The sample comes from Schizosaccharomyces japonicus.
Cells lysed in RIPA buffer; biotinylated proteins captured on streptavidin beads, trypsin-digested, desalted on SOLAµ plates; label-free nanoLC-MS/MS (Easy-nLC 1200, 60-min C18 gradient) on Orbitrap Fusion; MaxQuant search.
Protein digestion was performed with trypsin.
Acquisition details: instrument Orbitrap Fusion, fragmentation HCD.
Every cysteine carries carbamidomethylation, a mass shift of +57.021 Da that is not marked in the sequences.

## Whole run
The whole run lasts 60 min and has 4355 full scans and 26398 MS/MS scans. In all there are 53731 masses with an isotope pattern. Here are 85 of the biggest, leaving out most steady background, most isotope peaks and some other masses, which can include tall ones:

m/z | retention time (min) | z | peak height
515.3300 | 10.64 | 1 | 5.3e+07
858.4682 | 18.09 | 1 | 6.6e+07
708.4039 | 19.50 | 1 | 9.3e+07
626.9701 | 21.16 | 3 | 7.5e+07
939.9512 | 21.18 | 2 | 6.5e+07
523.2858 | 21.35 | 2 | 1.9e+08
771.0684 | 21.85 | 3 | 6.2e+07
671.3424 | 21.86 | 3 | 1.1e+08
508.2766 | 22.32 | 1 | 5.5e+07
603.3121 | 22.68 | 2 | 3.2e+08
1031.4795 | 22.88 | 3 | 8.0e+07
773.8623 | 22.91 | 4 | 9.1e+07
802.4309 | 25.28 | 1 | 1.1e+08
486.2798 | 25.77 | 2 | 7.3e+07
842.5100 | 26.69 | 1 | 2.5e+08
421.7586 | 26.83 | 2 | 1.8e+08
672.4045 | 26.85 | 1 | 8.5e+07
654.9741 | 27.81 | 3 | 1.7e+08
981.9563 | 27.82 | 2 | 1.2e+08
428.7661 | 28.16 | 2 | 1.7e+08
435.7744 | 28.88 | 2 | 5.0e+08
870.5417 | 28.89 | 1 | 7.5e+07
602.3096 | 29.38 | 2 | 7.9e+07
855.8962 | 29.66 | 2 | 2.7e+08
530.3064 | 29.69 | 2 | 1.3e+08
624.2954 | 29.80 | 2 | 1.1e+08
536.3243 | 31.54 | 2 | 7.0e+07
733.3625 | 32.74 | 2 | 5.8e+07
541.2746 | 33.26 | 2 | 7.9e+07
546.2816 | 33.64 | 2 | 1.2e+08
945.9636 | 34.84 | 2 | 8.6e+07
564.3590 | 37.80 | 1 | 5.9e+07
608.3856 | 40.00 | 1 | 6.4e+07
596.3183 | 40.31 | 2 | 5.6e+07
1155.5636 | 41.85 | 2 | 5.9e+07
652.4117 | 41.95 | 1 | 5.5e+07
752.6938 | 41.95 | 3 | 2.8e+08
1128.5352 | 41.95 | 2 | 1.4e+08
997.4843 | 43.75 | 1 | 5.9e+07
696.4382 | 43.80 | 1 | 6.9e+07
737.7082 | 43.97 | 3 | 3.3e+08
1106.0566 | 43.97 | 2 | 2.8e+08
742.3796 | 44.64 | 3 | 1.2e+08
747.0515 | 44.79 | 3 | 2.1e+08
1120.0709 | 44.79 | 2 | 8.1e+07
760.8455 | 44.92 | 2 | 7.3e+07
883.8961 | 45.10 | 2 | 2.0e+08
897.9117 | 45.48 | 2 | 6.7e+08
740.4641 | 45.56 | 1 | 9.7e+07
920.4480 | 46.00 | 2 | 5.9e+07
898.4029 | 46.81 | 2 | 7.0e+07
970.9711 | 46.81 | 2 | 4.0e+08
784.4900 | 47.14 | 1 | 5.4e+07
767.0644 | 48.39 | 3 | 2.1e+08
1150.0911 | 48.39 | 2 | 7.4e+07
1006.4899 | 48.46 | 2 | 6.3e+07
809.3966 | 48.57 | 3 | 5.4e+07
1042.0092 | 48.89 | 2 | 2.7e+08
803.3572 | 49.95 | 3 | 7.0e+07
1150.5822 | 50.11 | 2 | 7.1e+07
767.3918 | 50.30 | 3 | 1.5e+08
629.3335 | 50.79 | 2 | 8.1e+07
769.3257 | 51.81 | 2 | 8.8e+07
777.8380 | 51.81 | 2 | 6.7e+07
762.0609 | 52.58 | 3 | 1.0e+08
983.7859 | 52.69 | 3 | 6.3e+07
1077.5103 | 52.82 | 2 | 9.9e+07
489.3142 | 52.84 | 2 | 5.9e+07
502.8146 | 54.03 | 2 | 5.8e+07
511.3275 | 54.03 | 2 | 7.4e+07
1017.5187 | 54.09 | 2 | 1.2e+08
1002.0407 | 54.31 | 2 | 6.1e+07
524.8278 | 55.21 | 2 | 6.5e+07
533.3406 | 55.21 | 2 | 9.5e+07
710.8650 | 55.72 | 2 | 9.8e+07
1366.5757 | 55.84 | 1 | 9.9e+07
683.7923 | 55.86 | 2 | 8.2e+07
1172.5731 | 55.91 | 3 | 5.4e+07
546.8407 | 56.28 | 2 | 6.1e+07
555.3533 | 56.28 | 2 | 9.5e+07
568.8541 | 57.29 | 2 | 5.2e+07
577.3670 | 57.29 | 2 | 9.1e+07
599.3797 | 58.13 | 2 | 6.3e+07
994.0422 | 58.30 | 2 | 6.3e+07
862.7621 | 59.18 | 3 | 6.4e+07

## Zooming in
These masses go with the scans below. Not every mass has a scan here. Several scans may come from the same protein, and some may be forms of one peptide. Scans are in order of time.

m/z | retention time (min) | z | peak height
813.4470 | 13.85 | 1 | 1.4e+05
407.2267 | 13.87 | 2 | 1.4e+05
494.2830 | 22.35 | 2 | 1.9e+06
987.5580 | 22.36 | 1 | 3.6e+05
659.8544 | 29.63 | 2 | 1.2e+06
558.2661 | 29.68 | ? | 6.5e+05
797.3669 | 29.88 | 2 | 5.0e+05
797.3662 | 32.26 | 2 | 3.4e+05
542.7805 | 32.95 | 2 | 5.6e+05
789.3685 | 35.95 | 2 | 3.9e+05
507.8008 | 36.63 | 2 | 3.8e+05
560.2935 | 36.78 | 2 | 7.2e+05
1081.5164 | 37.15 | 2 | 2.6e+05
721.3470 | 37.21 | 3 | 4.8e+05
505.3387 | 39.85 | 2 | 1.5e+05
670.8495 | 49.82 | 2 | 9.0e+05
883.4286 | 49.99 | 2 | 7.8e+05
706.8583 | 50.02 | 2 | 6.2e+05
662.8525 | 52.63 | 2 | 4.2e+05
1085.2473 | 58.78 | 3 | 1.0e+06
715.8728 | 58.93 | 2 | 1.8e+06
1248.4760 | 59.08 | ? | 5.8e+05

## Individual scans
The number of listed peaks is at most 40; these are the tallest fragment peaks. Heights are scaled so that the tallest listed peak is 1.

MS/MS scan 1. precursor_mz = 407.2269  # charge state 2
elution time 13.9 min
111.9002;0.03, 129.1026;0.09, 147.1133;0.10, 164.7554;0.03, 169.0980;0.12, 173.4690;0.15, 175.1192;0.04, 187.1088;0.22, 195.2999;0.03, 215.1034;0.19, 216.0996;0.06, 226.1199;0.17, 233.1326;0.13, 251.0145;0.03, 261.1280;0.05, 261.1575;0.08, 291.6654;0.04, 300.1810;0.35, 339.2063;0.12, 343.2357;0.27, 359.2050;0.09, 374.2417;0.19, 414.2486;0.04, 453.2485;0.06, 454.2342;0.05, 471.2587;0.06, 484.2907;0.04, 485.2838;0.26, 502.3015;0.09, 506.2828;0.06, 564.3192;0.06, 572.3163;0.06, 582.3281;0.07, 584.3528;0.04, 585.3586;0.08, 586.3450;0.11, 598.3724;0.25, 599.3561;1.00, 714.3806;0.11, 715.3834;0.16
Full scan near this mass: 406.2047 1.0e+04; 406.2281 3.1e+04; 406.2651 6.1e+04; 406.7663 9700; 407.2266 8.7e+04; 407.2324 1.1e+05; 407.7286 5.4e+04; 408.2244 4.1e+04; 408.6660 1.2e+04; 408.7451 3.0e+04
Peak annotations: y1 +K (147.1133), y2 +N (261.1575), y3 +L (374.2417), y4 +Q (502.3015), y5 +P (599.3561), y5(2+) (300.1810), y6 +D (714.3806), b2 +VD (215.1034), y1-H2O (129.1026), y4-H2O (484.2907), y5-NH3 (582.3281), y5-NH3(2+) (291.6654), a2 (187.1088), internal PQ (226.1199), internal PQL (339.2063), internal PQLN (453.2485), internal DPQL (454.2342)
Assignment: VDPQLNK (99%)

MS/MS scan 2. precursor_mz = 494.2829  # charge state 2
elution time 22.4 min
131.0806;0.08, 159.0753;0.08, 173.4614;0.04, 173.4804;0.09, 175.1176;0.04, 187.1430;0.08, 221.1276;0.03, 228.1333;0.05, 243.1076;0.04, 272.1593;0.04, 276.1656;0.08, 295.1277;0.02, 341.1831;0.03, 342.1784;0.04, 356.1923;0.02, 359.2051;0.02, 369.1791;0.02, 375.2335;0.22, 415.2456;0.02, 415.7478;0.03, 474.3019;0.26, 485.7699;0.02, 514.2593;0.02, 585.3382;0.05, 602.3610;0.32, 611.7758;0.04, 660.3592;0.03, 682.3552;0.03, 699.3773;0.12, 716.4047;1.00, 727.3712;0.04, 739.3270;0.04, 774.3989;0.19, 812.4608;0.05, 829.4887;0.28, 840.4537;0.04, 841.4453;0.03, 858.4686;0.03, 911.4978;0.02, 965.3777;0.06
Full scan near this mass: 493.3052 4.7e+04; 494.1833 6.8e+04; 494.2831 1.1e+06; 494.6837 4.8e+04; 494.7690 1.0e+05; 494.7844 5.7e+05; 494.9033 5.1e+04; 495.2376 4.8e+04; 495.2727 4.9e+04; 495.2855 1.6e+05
Peak annotations: y1 +R (175.1176), y2 +T (276.1656), y3 +V (375.2335), y4 +V (474.3019), y5 +Q (602.3610), y6 +N (716.4047), y7 +I (829.4887), y7(2+) (415.2456), b2 +SA (159.0753), b3 +I (272.1593), b5 +NQ (514.2593), y5-NH3 (585.3382), y6-NH3 (699.3773), y7-NH3 (812.4608), b4-NH3 (369.1791), a2 (131.0806), precursor-NH3(2+) (485.7699), internal IN (228.1333), internal NQ (243.1076), internal NQV (342.1784), internal INQ (356.1923)
Assignment: SAINQVVTR (99%)

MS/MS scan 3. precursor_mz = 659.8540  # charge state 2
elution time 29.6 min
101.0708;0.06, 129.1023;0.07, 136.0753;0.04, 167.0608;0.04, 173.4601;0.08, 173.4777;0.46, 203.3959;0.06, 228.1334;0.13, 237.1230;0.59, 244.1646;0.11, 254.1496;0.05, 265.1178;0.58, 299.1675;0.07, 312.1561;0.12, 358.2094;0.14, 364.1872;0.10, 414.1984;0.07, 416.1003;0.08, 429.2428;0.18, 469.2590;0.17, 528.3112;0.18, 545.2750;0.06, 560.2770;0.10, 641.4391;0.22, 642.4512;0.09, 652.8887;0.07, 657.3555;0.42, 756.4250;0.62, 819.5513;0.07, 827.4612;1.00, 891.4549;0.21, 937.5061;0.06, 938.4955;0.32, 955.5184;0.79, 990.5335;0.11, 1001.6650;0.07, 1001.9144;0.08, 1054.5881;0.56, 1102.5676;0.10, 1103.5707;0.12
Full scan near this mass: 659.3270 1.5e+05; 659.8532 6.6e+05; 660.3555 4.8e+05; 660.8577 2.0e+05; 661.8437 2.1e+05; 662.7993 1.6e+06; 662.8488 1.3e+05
Peak annotations: y2 +PK (244.1646), y3 +N (358.2094), y4 +A (429.2428), y5 +V (528.3112), y6 +E (657.3555), y7 +V (756.4250), y8 +A (827.4612), y9 +Q (955.5184), y10 +V (1054.5881), b2 +TY (265.1178), b3 +V (364.1872), y1-H2O (129.1023), y9-H2O (937.5061), y9-NH3 (938.4955), y9-H2O(2+) (469.2590), b5-H2O (545.2750), a2 (237.1230), internal VQ (228.1334), internal EVAN (414.1984), immonium Q (101.0708), immonium Y (136.0753)
Assignment: TYVQAVEVANPK (99%)

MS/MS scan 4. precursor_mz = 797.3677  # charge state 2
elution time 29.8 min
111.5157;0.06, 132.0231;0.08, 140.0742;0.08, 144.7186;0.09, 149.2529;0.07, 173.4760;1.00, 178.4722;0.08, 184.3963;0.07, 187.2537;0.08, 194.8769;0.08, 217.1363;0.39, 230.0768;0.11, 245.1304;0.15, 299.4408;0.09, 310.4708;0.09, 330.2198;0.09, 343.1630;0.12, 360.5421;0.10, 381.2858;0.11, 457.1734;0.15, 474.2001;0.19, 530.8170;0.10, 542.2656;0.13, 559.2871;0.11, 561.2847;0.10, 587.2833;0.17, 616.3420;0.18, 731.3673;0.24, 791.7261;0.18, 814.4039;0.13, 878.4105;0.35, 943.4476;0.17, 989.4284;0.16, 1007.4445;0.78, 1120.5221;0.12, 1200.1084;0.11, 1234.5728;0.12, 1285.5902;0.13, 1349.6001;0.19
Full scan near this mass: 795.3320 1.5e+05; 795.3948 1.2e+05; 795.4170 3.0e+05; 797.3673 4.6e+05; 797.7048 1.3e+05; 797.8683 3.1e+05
Peak annotations: y5 (616.3420), y6 +D (731.3673), y7 +M[Oxidation] (878.4105), y8 +E (1007.4445), y9 +L (1120.5221), y10 +N (1234.5728), y11 +D (1349.6001), b2 +MI (245.1304), b4 +DN (474.2001), b5 +L (587.2833), y7-CH4SO (814.4039), y8-CH4SO (943.4476), y8-H2O (989.4284), b4-NH3 (457.1734), a2 (217.1363), a5 (559.2871), internal DN (230.0768), internal IDN (343.1630)
Assignment: MIDNLEM[Oxidation]DNQNIK (99%)

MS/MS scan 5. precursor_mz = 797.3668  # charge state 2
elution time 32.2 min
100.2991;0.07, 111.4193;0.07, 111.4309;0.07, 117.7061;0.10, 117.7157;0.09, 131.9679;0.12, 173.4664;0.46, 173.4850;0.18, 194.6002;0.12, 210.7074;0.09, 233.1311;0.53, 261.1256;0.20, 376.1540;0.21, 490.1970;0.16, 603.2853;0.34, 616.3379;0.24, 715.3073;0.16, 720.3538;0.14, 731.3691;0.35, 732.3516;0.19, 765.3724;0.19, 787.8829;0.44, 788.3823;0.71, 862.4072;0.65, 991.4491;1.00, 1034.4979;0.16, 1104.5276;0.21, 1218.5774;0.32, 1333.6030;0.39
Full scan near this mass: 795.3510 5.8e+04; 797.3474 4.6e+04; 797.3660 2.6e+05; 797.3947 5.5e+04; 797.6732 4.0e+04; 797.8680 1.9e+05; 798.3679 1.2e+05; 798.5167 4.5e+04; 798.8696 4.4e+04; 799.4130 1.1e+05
Peak annotations: y5 (616.3379), y6 +D (731.3691), y7 +M (862.4072), y8 +E (991.4491), y9 +L (1104.5276), y10 +N (1218.5774), y11 +D (1333.6030), b2 +M[Oxidation]I (261.1256), b3 +D (376.1540), b4 +N (490.1970), b5 +L (603.2853), b6-NH3 (715.3073), a2 (233.1311)
Assignment: M[Oxidation]IDNLEMDNQNIK (99%)

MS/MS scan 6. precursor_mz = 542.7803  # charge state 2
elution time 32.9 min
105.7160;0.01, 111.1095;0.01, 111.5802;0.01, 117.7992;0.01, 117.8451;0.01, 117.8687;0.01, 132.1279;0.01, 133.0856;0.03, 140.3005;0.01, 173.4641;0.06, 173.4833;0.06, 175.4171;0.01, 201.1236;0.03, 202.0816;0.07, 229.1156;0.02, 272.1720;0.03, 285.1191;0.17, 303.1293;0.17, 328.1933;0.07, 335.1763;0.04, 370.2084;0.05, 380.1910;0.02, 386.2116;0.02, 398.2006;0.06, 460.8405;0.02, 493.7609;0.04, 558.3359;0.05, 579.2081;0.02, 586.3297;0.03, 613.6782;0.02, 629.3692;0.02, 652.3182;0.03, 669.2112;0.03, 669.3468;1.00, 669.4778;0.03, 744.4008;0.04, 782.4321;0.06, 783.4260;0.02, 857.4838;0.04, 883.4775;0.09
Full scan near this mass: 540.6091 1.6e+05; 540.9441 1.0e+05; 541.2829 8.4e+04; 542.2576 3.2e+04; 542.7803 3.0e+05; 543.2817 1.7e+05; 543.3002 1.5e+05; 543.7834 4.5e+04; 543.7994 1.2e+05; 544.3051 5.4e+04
Peak annotations: y2 +PR (272.1720), y3 +N (386.2116), y5 +PW (669.3468), y5(2+) (335.1763), y6 +I (782.4321), y7 +T (883.4775), b2 +SN (202.0816), b3 +T (303.1293), y5-NH3 (652.3182), b3-H2O (285.1191), b4-H2O (398.2006)
Assignment: SNTIPWNPR (99%)

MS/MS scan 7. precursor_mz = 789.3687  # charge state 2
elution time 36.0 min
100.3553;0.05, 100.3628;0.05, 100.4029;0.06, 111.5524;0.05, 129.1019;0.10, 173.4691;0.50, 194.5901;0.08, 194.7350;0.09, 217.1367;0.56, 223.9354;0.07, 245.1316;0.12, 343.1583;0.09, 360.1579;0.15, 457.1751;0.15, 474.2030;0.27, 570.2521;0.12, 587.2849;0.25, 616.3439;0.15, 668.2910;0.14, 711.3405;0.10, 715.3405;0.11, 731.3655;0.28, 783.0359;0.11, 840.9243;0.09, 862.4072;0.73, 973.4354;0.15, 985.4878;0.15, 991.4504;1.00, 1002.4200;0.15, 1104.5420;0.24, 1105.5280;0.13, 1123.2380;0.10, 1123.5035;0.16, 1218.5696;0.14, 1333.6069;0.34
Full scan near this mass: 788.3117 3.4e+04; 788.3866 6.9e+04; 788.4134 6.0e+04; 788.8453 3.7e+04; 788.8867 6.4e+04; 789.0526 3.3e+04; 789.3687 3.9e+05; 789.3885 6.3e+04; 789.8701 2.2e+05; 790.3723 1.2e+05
Against scan 5, this peptide measures about 16.00 Da lighter. Shared peaks include that scan's y5, y6, y7, y8, y9, y10 and y11. Shifted by that mass: that scan's b2 to 245.1316, b3 to 360.1579, b4 to 474.2030, b5 to 587.2849.
Peak annotations: y5 (616.3439), y6 +D (731.3655), y7 +M (862.4072), y8 +E (991.4504), y9 +L (1104.5420), y10 +N (1218.5696), y11 +D (1333.6069), b2 +MI (245.1316), b3 +D (360.1579), b4 +N (474.2030), b5 +L (587.2849), y1-H2O (129.1019), y8-H2O (973.4354), y12-NH3(2+) (715.3405), b4-NH3 (457.1751), b5-NH3 (570.2521), a2 (217.1367), internal IDN (343.1583)
Assignment: MIDNLEMDNQNIK (99%)

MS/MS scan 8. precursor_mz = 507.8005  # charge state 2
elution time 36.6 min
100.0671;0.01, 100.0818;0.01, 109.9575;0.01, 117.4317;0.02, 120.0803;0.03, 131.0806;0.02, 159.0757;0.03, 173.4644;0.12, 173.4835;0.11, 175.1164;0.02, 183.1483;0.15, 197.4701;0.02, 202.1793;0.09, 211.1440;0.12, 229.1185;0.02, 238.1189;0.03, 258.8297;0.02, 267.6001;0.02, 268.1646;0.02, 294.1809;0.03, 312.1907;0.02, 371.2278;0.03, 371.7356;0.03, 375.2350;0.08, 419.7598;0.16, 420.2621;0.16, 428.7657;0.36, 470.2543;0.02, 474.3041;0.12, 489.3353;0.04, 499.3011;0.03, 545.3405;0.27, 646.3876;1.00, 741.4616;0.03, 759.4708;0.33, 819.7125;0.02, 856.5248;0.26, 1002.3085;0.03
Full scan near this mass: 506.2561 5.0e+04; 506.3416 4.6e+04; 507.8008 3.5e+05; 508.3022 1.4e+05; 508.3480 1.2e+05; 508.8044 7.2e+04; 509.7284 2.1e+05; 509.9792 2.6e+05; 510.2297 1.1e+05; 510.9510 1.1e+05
Peak annotations: y1 +R (175.1164), y3 +SL (375.2350), y4 +V (474.3041), y5 +A (545.3405), y6 +T (646.3876), y7 +L (759.4708), y8 +P (856.5248), y8(2+) (428.7657), b2 +AS (159.0757), y7-H2O (741.4616), y8-H2O(2+) (419.7598), b3-H2O (238.1189), a2 (131.0806), internal PL-CO (183.1483), internal PL (211.1440), internal PLT-H2O (294.1809), internal PLT (312.1907), internal AVSL (371.2278), y8-H2O(2+) iso1 (420.2621)
Assignment: ASPLTAVSLR (99%)

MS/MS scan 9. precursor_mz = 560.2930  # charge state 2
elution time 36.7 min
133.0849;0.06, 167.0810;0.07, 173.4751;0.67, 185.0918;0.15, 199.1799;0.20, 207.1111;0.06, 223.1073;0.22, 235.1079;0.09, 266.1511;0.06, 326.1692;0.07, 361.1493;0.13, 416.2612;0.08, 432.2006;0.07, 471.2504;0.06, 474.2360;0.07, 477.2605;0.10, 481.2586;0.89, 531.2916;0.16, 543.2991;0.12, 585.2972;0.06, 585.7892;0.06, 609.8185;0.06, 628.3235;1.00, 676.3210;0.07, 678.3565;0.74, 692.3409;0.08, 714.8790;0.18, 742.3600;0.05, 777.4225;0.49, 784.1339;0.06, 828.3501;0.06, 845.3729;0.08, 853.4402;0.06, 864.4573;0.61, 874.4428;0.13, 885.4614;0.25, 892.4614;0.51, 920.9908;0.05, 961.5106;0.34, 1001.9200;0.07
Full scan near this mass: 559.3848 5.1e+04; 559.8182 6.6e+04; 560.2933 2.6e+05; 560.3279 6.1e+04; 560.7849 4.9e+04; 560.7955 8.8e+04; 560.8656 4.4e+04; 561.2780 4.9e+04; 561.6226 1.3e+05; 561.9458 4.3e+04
Peak annotations: y3 +QIR (416.2612), y4 +D (531.2916), y5 +F (678.3565), y6 +V (777.4225), y7 +S (864.4573), y8 +P (961.5106), y8(2+) (481.2586)
Assignment: ASPSVFDQIR (99%)

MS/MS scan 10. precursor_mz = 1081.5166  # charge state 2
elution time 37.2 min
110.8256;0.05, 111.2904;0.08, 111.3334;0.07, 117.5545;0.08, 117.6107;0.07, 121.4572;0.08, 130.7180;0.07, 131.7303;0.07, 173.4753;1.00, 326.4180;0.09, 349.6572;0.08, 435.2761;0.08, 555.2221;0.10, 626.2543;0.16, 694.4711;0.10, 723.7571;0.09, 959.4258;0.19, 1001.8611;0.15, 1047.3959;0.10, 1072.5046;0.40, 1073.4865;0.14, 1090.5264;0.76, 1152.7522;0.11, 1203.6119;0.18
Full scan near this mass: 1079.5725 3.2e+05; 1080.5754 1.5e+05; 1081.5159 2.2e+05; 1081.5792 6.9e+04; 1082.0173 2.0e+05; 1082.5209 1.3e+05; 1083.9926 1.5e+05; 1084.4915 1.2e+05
Peak annotations: y10 (1090.5264), y11 +L (1203.6119), b5 (555.2221), b6 +A (626.2543), b9 +SFV (959.4258), b10 +L (1072.5046), y10-NH3 (1073.4865)
Assignment: TNDSHASFVLPGYQQGPTSR (60%)

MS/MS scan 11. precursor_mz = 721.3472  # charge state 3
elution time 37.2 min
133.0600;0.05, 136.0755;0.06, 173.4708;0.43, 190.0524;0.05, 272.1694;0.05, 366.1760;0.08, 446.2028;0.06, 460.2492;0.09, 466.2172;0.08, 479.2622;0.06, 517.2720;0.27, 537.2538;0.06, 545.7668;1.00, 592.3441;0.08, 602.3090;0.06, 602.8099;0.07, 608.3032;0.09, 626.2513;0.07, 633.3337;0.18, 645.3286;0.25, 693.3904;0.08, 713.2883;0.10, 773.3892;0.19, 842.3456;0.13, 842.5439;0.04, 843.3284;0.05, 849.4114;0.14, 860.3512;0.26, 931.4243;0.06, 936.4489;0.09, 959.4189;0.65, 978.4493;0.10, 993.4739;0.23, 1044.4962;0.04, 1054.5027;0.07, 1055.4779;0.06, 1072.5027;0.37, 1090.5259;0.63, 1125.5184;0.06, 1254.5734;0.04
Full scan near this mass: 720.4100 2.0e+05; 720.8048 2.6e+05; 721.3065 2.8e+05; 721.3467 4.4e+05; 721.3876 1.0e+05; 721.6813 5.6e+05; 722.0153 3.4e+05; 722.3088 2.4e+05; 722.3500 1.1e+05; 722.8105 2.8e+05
Peak annotations: y4 (460.2492), y5 +G (517.2720), y6 +Q (645.3286), y7 +Q (773.3892), y8 +Y (936.4489), y9 +G (993.4739), y10 +P (1090.5259), y10(2+) (545.7668), y11(2+) +L (602.3090), b6 (626.2513), b7 +S (713.2883), b8 +F (860.3512), b9 +V (959.4189), b10 +L (1072.5027), y10-NH3(2+) (537.2538), b8-H2O (842.3456), b8-NH3 (843.3284), b10-H2O (1054.5027), b10-NH3 (1055.4779), a9 (931.4243), internal PGYQ (446.2028), immonium Y (136.0755), y11(2+) iso1 (602.8099)
Assignment: TNDSHASFVLPGYQQGPTSR (99%)

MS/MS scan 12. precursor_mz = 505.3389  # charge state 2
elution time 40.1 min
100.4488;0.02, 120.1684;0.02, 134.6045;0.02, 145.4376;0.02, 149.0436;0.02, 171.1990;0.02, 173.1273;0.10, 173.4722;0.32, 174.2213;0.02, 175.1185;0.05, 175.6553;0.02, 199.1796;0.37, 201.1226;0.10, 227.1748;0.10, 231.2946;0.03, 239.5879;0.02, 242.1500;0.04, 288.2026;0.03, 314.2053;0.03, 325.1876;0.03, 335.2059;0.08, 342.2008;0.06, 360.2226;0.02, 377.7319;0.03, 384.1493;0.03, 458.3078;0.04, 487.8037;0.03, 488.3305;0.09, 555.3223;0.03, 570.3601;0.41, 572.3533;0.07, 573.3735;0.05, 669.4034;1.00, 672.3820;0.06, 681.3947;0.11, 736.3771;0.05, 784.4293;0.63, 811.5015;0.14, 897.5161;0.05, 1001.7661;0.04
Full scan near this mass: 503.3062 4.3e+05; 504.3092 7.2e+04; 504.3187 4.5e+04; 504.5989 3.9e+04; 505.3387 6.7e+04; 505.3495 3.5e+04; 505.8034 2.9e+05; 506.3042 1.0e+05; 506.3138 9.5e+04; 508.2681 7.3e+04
Peak annotations: no assignments
Assignment: unknown

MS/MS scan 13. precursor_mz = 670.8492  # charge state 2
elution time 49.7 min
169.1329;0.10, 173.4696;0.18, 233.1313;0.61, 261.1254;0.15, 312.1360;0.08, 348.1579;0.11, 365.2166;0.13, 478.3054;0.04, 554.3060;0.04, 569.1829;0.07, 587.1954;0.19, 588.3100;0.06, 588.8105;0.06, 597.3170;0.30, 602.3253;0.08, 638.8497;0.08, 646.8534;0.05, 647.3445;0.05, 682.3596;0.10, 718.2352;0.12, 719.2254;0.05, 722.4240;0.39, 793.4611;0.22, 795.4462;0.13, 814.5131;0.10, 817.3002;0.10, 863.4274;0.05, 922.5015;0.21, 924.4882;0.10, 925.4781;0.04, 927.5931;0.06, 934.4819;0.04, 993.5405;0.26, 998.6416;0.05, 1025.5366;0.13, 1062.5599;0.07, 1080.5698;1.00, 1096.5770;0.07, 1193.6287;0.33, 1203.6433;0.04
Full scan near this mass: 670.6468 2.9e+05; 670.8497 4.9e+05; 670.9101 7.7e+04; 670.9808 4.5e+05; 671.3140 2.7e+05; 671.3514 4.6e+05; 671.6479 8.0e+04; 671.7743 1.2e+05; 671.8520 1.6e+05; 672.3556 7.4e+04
Peak annotations: y3 +FAK (365.2166), y4 +L (478.3054), y6 +PF (722.4240), y7 +A (793.4611), y8 +E (922.5015), y9 +A (993.5405), y10 +S (1080.5698), b2 +M[Oxidation]I (261.1254), b3 +S (348.1579), y10-H2O (1062.5599), y11-NH3(2+) (588.8105), a2 (233.1313), precursor-CH4SO(2+) (638.8497)
Assignment: M[Oxidation]ISAEAPFLFAK (99%)

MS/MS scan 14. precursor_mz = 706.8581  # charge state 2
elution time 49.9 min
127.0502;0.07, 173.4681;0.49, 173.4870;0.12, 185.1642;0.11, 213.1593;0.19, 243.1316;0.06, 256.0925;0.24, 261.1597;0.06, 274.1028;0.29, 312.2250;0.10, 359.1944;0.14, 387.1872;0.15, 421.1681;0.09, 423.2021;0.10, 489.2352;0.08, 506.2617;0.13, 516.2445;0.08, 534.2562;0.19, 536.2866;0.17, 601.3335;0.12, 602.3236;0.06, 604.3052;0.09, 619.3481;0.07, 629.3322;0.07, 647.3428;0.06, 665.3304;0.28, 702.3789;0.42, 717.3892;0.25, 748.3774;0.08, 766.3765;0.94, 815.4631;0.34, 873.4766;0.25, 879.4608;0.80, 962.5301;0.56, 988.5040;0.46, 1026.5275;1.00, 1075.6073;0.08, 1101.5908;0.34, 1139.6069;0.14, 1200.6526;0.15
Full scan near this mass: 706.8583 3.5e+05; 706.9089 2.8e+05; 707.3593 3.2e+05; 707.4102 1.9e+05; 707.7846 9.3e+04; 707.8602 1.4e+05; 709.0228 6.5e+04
Peak annotations: y3 +TM[Oxidation]R (423.2021), y4 +L (536.2866), y5 +E (665.3304), y6 +T (766.3765), y7 +I (879.4608), y8 +F (1026.5275), y9 +I (1139.6069), b3 +GSE (274.1028), b4 +I (387.1872), b5 +F (534.2562), b6 +I (647.3428), y5-CH4SO (601.3335), y6-CH4SO (702.3789), y7-CH4SO (815.4631), y8-CH4SO (962.5301), b2-H2O (127.0502), b3-H2O (256.0925), b5-H2O (516.2445), b6-H2O (629.3322), a4 (359.1944), a5 (506.2617), a6 (619.3481), internal EI (243.1316), internal IF (261.1597)
Assignment: GSEIFITELTM[Oxidation]R (99%)
Further peaks fit a co-eluting peptide: VLVLDGVIQATER, 2+, precursor 706.91. Ions: b2 (213.1593), y5 (604.3052), y6 (717.3892), y8 (873.4766), y9 (988.5040), y10 (1101.5908), y11 (1200.6526)

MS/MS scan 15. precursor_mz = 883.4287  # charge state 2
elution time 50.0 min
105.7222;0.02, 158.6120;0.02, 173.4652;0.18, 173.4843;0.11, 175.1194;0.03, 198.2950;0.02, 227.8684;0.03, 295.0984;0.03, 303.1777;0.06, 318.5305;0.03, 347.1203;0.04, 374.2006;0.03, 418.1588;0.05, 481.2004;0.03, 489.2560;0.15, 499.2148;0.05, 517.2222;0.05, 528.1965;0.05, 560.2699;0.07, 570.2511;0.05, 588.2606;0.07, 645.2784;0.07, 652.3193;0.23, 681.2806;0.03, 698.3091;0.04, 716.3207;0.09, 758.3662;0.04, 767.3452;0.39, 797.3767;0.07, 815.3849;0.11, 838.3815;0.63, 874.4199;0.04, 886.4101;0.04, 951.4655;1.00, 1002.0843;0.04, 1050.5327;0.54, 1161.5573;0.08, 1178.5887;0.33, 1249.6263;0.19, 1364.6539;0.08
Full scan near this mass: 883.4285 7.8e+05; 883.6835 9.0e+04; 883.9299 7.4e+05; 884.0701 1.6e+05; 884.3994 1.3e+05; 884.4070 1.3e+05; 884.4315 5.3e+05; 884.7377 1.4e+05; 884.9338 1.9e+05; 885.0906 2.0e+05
Peak annotations: y1 +R (175.1194), y2 +Q (303.1777), y3 +W (489.2560), y4 +Y (652.3193), y5 +D (767.3452), y6 +A (838.3815), y7 +L (951.4655), y8 +V (1050.5327), y9 +Q (1178.5887), y10 +A (1249.6263), y11 +D (1364.6539), b6 (517.2222), b7 +A (588.2606), b8 +Q (716.3207), b9 +V (815.3849), y9-NH3 (1161.5573), b6-H2O (499.2148), b7-H2O (570.2511), b8-H2O (698.3091), b9-H2O (797.3767), a7 (560.2699), precursor-H2O(2+) (874.4199), internal SGSD (347.1203)
Assignment: GLSGSDAQVLADYWQR (99%)

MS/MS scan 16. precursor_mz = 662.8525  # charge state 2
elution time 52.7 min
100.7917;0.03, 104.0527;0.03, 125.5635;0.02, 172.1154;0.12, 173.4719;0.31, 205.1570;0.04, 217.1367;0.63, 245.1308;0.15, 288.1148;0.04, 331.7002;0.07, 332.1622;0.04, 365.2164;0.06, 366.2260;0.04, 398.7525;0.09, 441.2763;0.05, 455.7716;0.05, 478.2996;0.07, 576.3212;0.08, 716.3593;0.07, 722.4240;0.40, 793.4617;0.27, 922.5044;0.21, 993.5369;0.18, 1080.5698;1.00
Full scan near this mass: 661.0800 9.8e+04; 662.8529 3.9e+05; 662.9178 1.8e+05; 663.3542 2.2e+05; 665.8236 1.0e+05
Against scan 13, this peptide measures about 15.99 Da lighter. Shared peaks include scan 13's y3, y4, y6, y7, y8, y9 and y10. Moved by the same mass: that scan's b2 to 245.1308, b3 to 332.1622.
Peak annotations: y3 +FAK (365.2164), y4 +L (478.2996), y6 +PF (722.4240), y7 +A (793.4617), y8 +E (922.5044), y9 +A (993.5369), y10 +S (1080.5698), b2 +MI (245.1308), b3 +S (332.1622), a2 (217.1367), immonium M (104.0527)
Assignment: MISAEAPFLFAK (99%)

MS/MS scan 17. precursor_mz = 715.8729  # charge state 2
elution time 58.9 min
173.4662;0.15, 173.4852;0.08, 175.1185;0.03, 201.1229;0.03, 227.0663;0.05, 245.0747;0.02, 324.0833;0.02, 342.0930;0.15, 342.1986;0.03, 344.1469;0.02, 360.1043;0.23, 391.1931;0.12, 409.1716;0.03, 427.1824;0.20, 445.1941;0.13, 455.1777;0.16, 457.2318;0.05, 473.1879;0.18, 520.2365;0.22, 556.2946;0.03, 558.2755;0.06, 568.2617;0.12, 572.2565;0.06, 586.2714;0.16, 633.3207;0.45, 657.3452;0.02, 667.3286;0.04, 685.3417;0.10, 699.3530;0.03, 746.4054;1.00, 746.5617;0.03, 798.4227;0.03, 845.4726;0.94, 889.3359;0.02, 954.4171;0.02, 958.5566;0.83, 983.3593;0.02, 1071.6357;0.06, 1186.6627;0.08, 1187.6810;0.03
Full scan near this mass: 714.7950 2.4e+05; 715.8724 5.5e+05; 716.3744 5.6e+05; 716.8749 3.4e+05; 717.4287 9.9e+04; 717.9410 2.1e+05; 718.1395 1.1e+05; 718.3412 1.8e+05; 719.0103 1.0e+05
Peak annotations: y1 +R (175.1185), y3 +SE (391.1931), y4 +E (520.2365), y5 +L (633.3207), y6 +L (746.4054), y7 +V (845.4726), y8 +L (958.5566), y9 +I (1071.6357), y10 +D (1186.6627), b2 +ED (245.0747), b3 +D (360.1043), b4 +I (473.1879), b5 +L (586.2714), b6 +V (685.3417), b7 +L (798.4227), b2-H2O (227.0663), b3-H2O (342.0930), b4-H2O (455.1777), b5-H2O (568.2617), b6-H2O (667.3286), a4 (445.1941), a5 (558.2755), a6 (657.3452), internal DDI (344.1469), internal DDIL (457.2318)
Assignment: EDDILVLLESER (99%)

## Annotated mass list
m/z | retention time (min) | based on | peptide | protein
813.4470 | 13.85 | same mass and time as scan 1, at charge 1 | VDPQLNK | rpl31a
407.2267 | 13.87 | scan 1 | VDPQLNK | rpl31a
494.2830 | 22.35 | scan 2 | SAINQVVTR | rpl31a
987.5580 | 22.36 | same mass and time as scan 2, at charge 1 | SAINQVVTR | rpl31a
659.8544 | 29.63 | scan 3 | TYVQAVEVANPK | rpl31a
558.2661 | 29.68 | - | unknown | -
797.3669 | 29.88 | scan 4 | MIDNLEM[Oxidation]DNQNIK | php5
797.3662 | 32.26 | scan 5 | M[Oxidation]IDNLEMDNQNIK | php5
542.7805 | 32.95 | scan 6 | SNTIPWNPR | puf2
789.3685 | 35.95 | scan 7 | MIDNLEMDNQNIK | php5
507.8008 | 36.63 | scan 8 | ASPLTAVSLR | puf2
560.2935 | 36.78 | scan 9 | ASPSVFDQIR | php5
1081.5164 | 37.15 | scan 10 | TNDSHASFVLPGYQQGPTSR (uncertain) | php5, if the peptide is right
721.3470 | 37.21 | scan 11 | TNDSHASFVLPGYQQGPTSR | php5
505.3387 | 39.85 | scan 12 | unknown | -
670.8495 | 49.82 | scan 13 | M[Oxidation]ISAEAPFLFAK | php5
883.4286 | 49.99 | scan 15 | GLSGSDAQVLADYWQR | php5
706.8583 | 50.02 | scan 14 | GSEIFITELTM[Oxidation]R | php5
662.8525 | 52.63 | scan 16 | MISAEAPFLFAK | php5
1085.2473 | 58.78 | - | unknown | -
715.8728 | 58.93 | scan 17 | EDDILVLLESER | 40S ribosomal protein S28 (B6K127)
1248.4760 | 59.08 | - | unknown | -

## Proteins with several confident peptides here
- Scans 1, 2 and 3: 3 peptides of 60S ribosomal protein L31 (rpl31a, B6K133). These scans cover residues 16-24, 65-71 and 103-114 of its 122 residues.
- Scans 4, 5, 7, 9, 11, 13, 14, 15 and 16: 6 peptides of CCAAT-binding factor complex subunit Php5 (php5, B6JXD4). These scans cover residues 31-59, 82-105 and 150-179 of its 431 residues. Scan 10 may belong here too.
- Scans 6 and 8: 2 peptides of RNA-binding protein (puf2, T0S149). These scans cover residues 162-170 and 176-185 of its 1095 residues.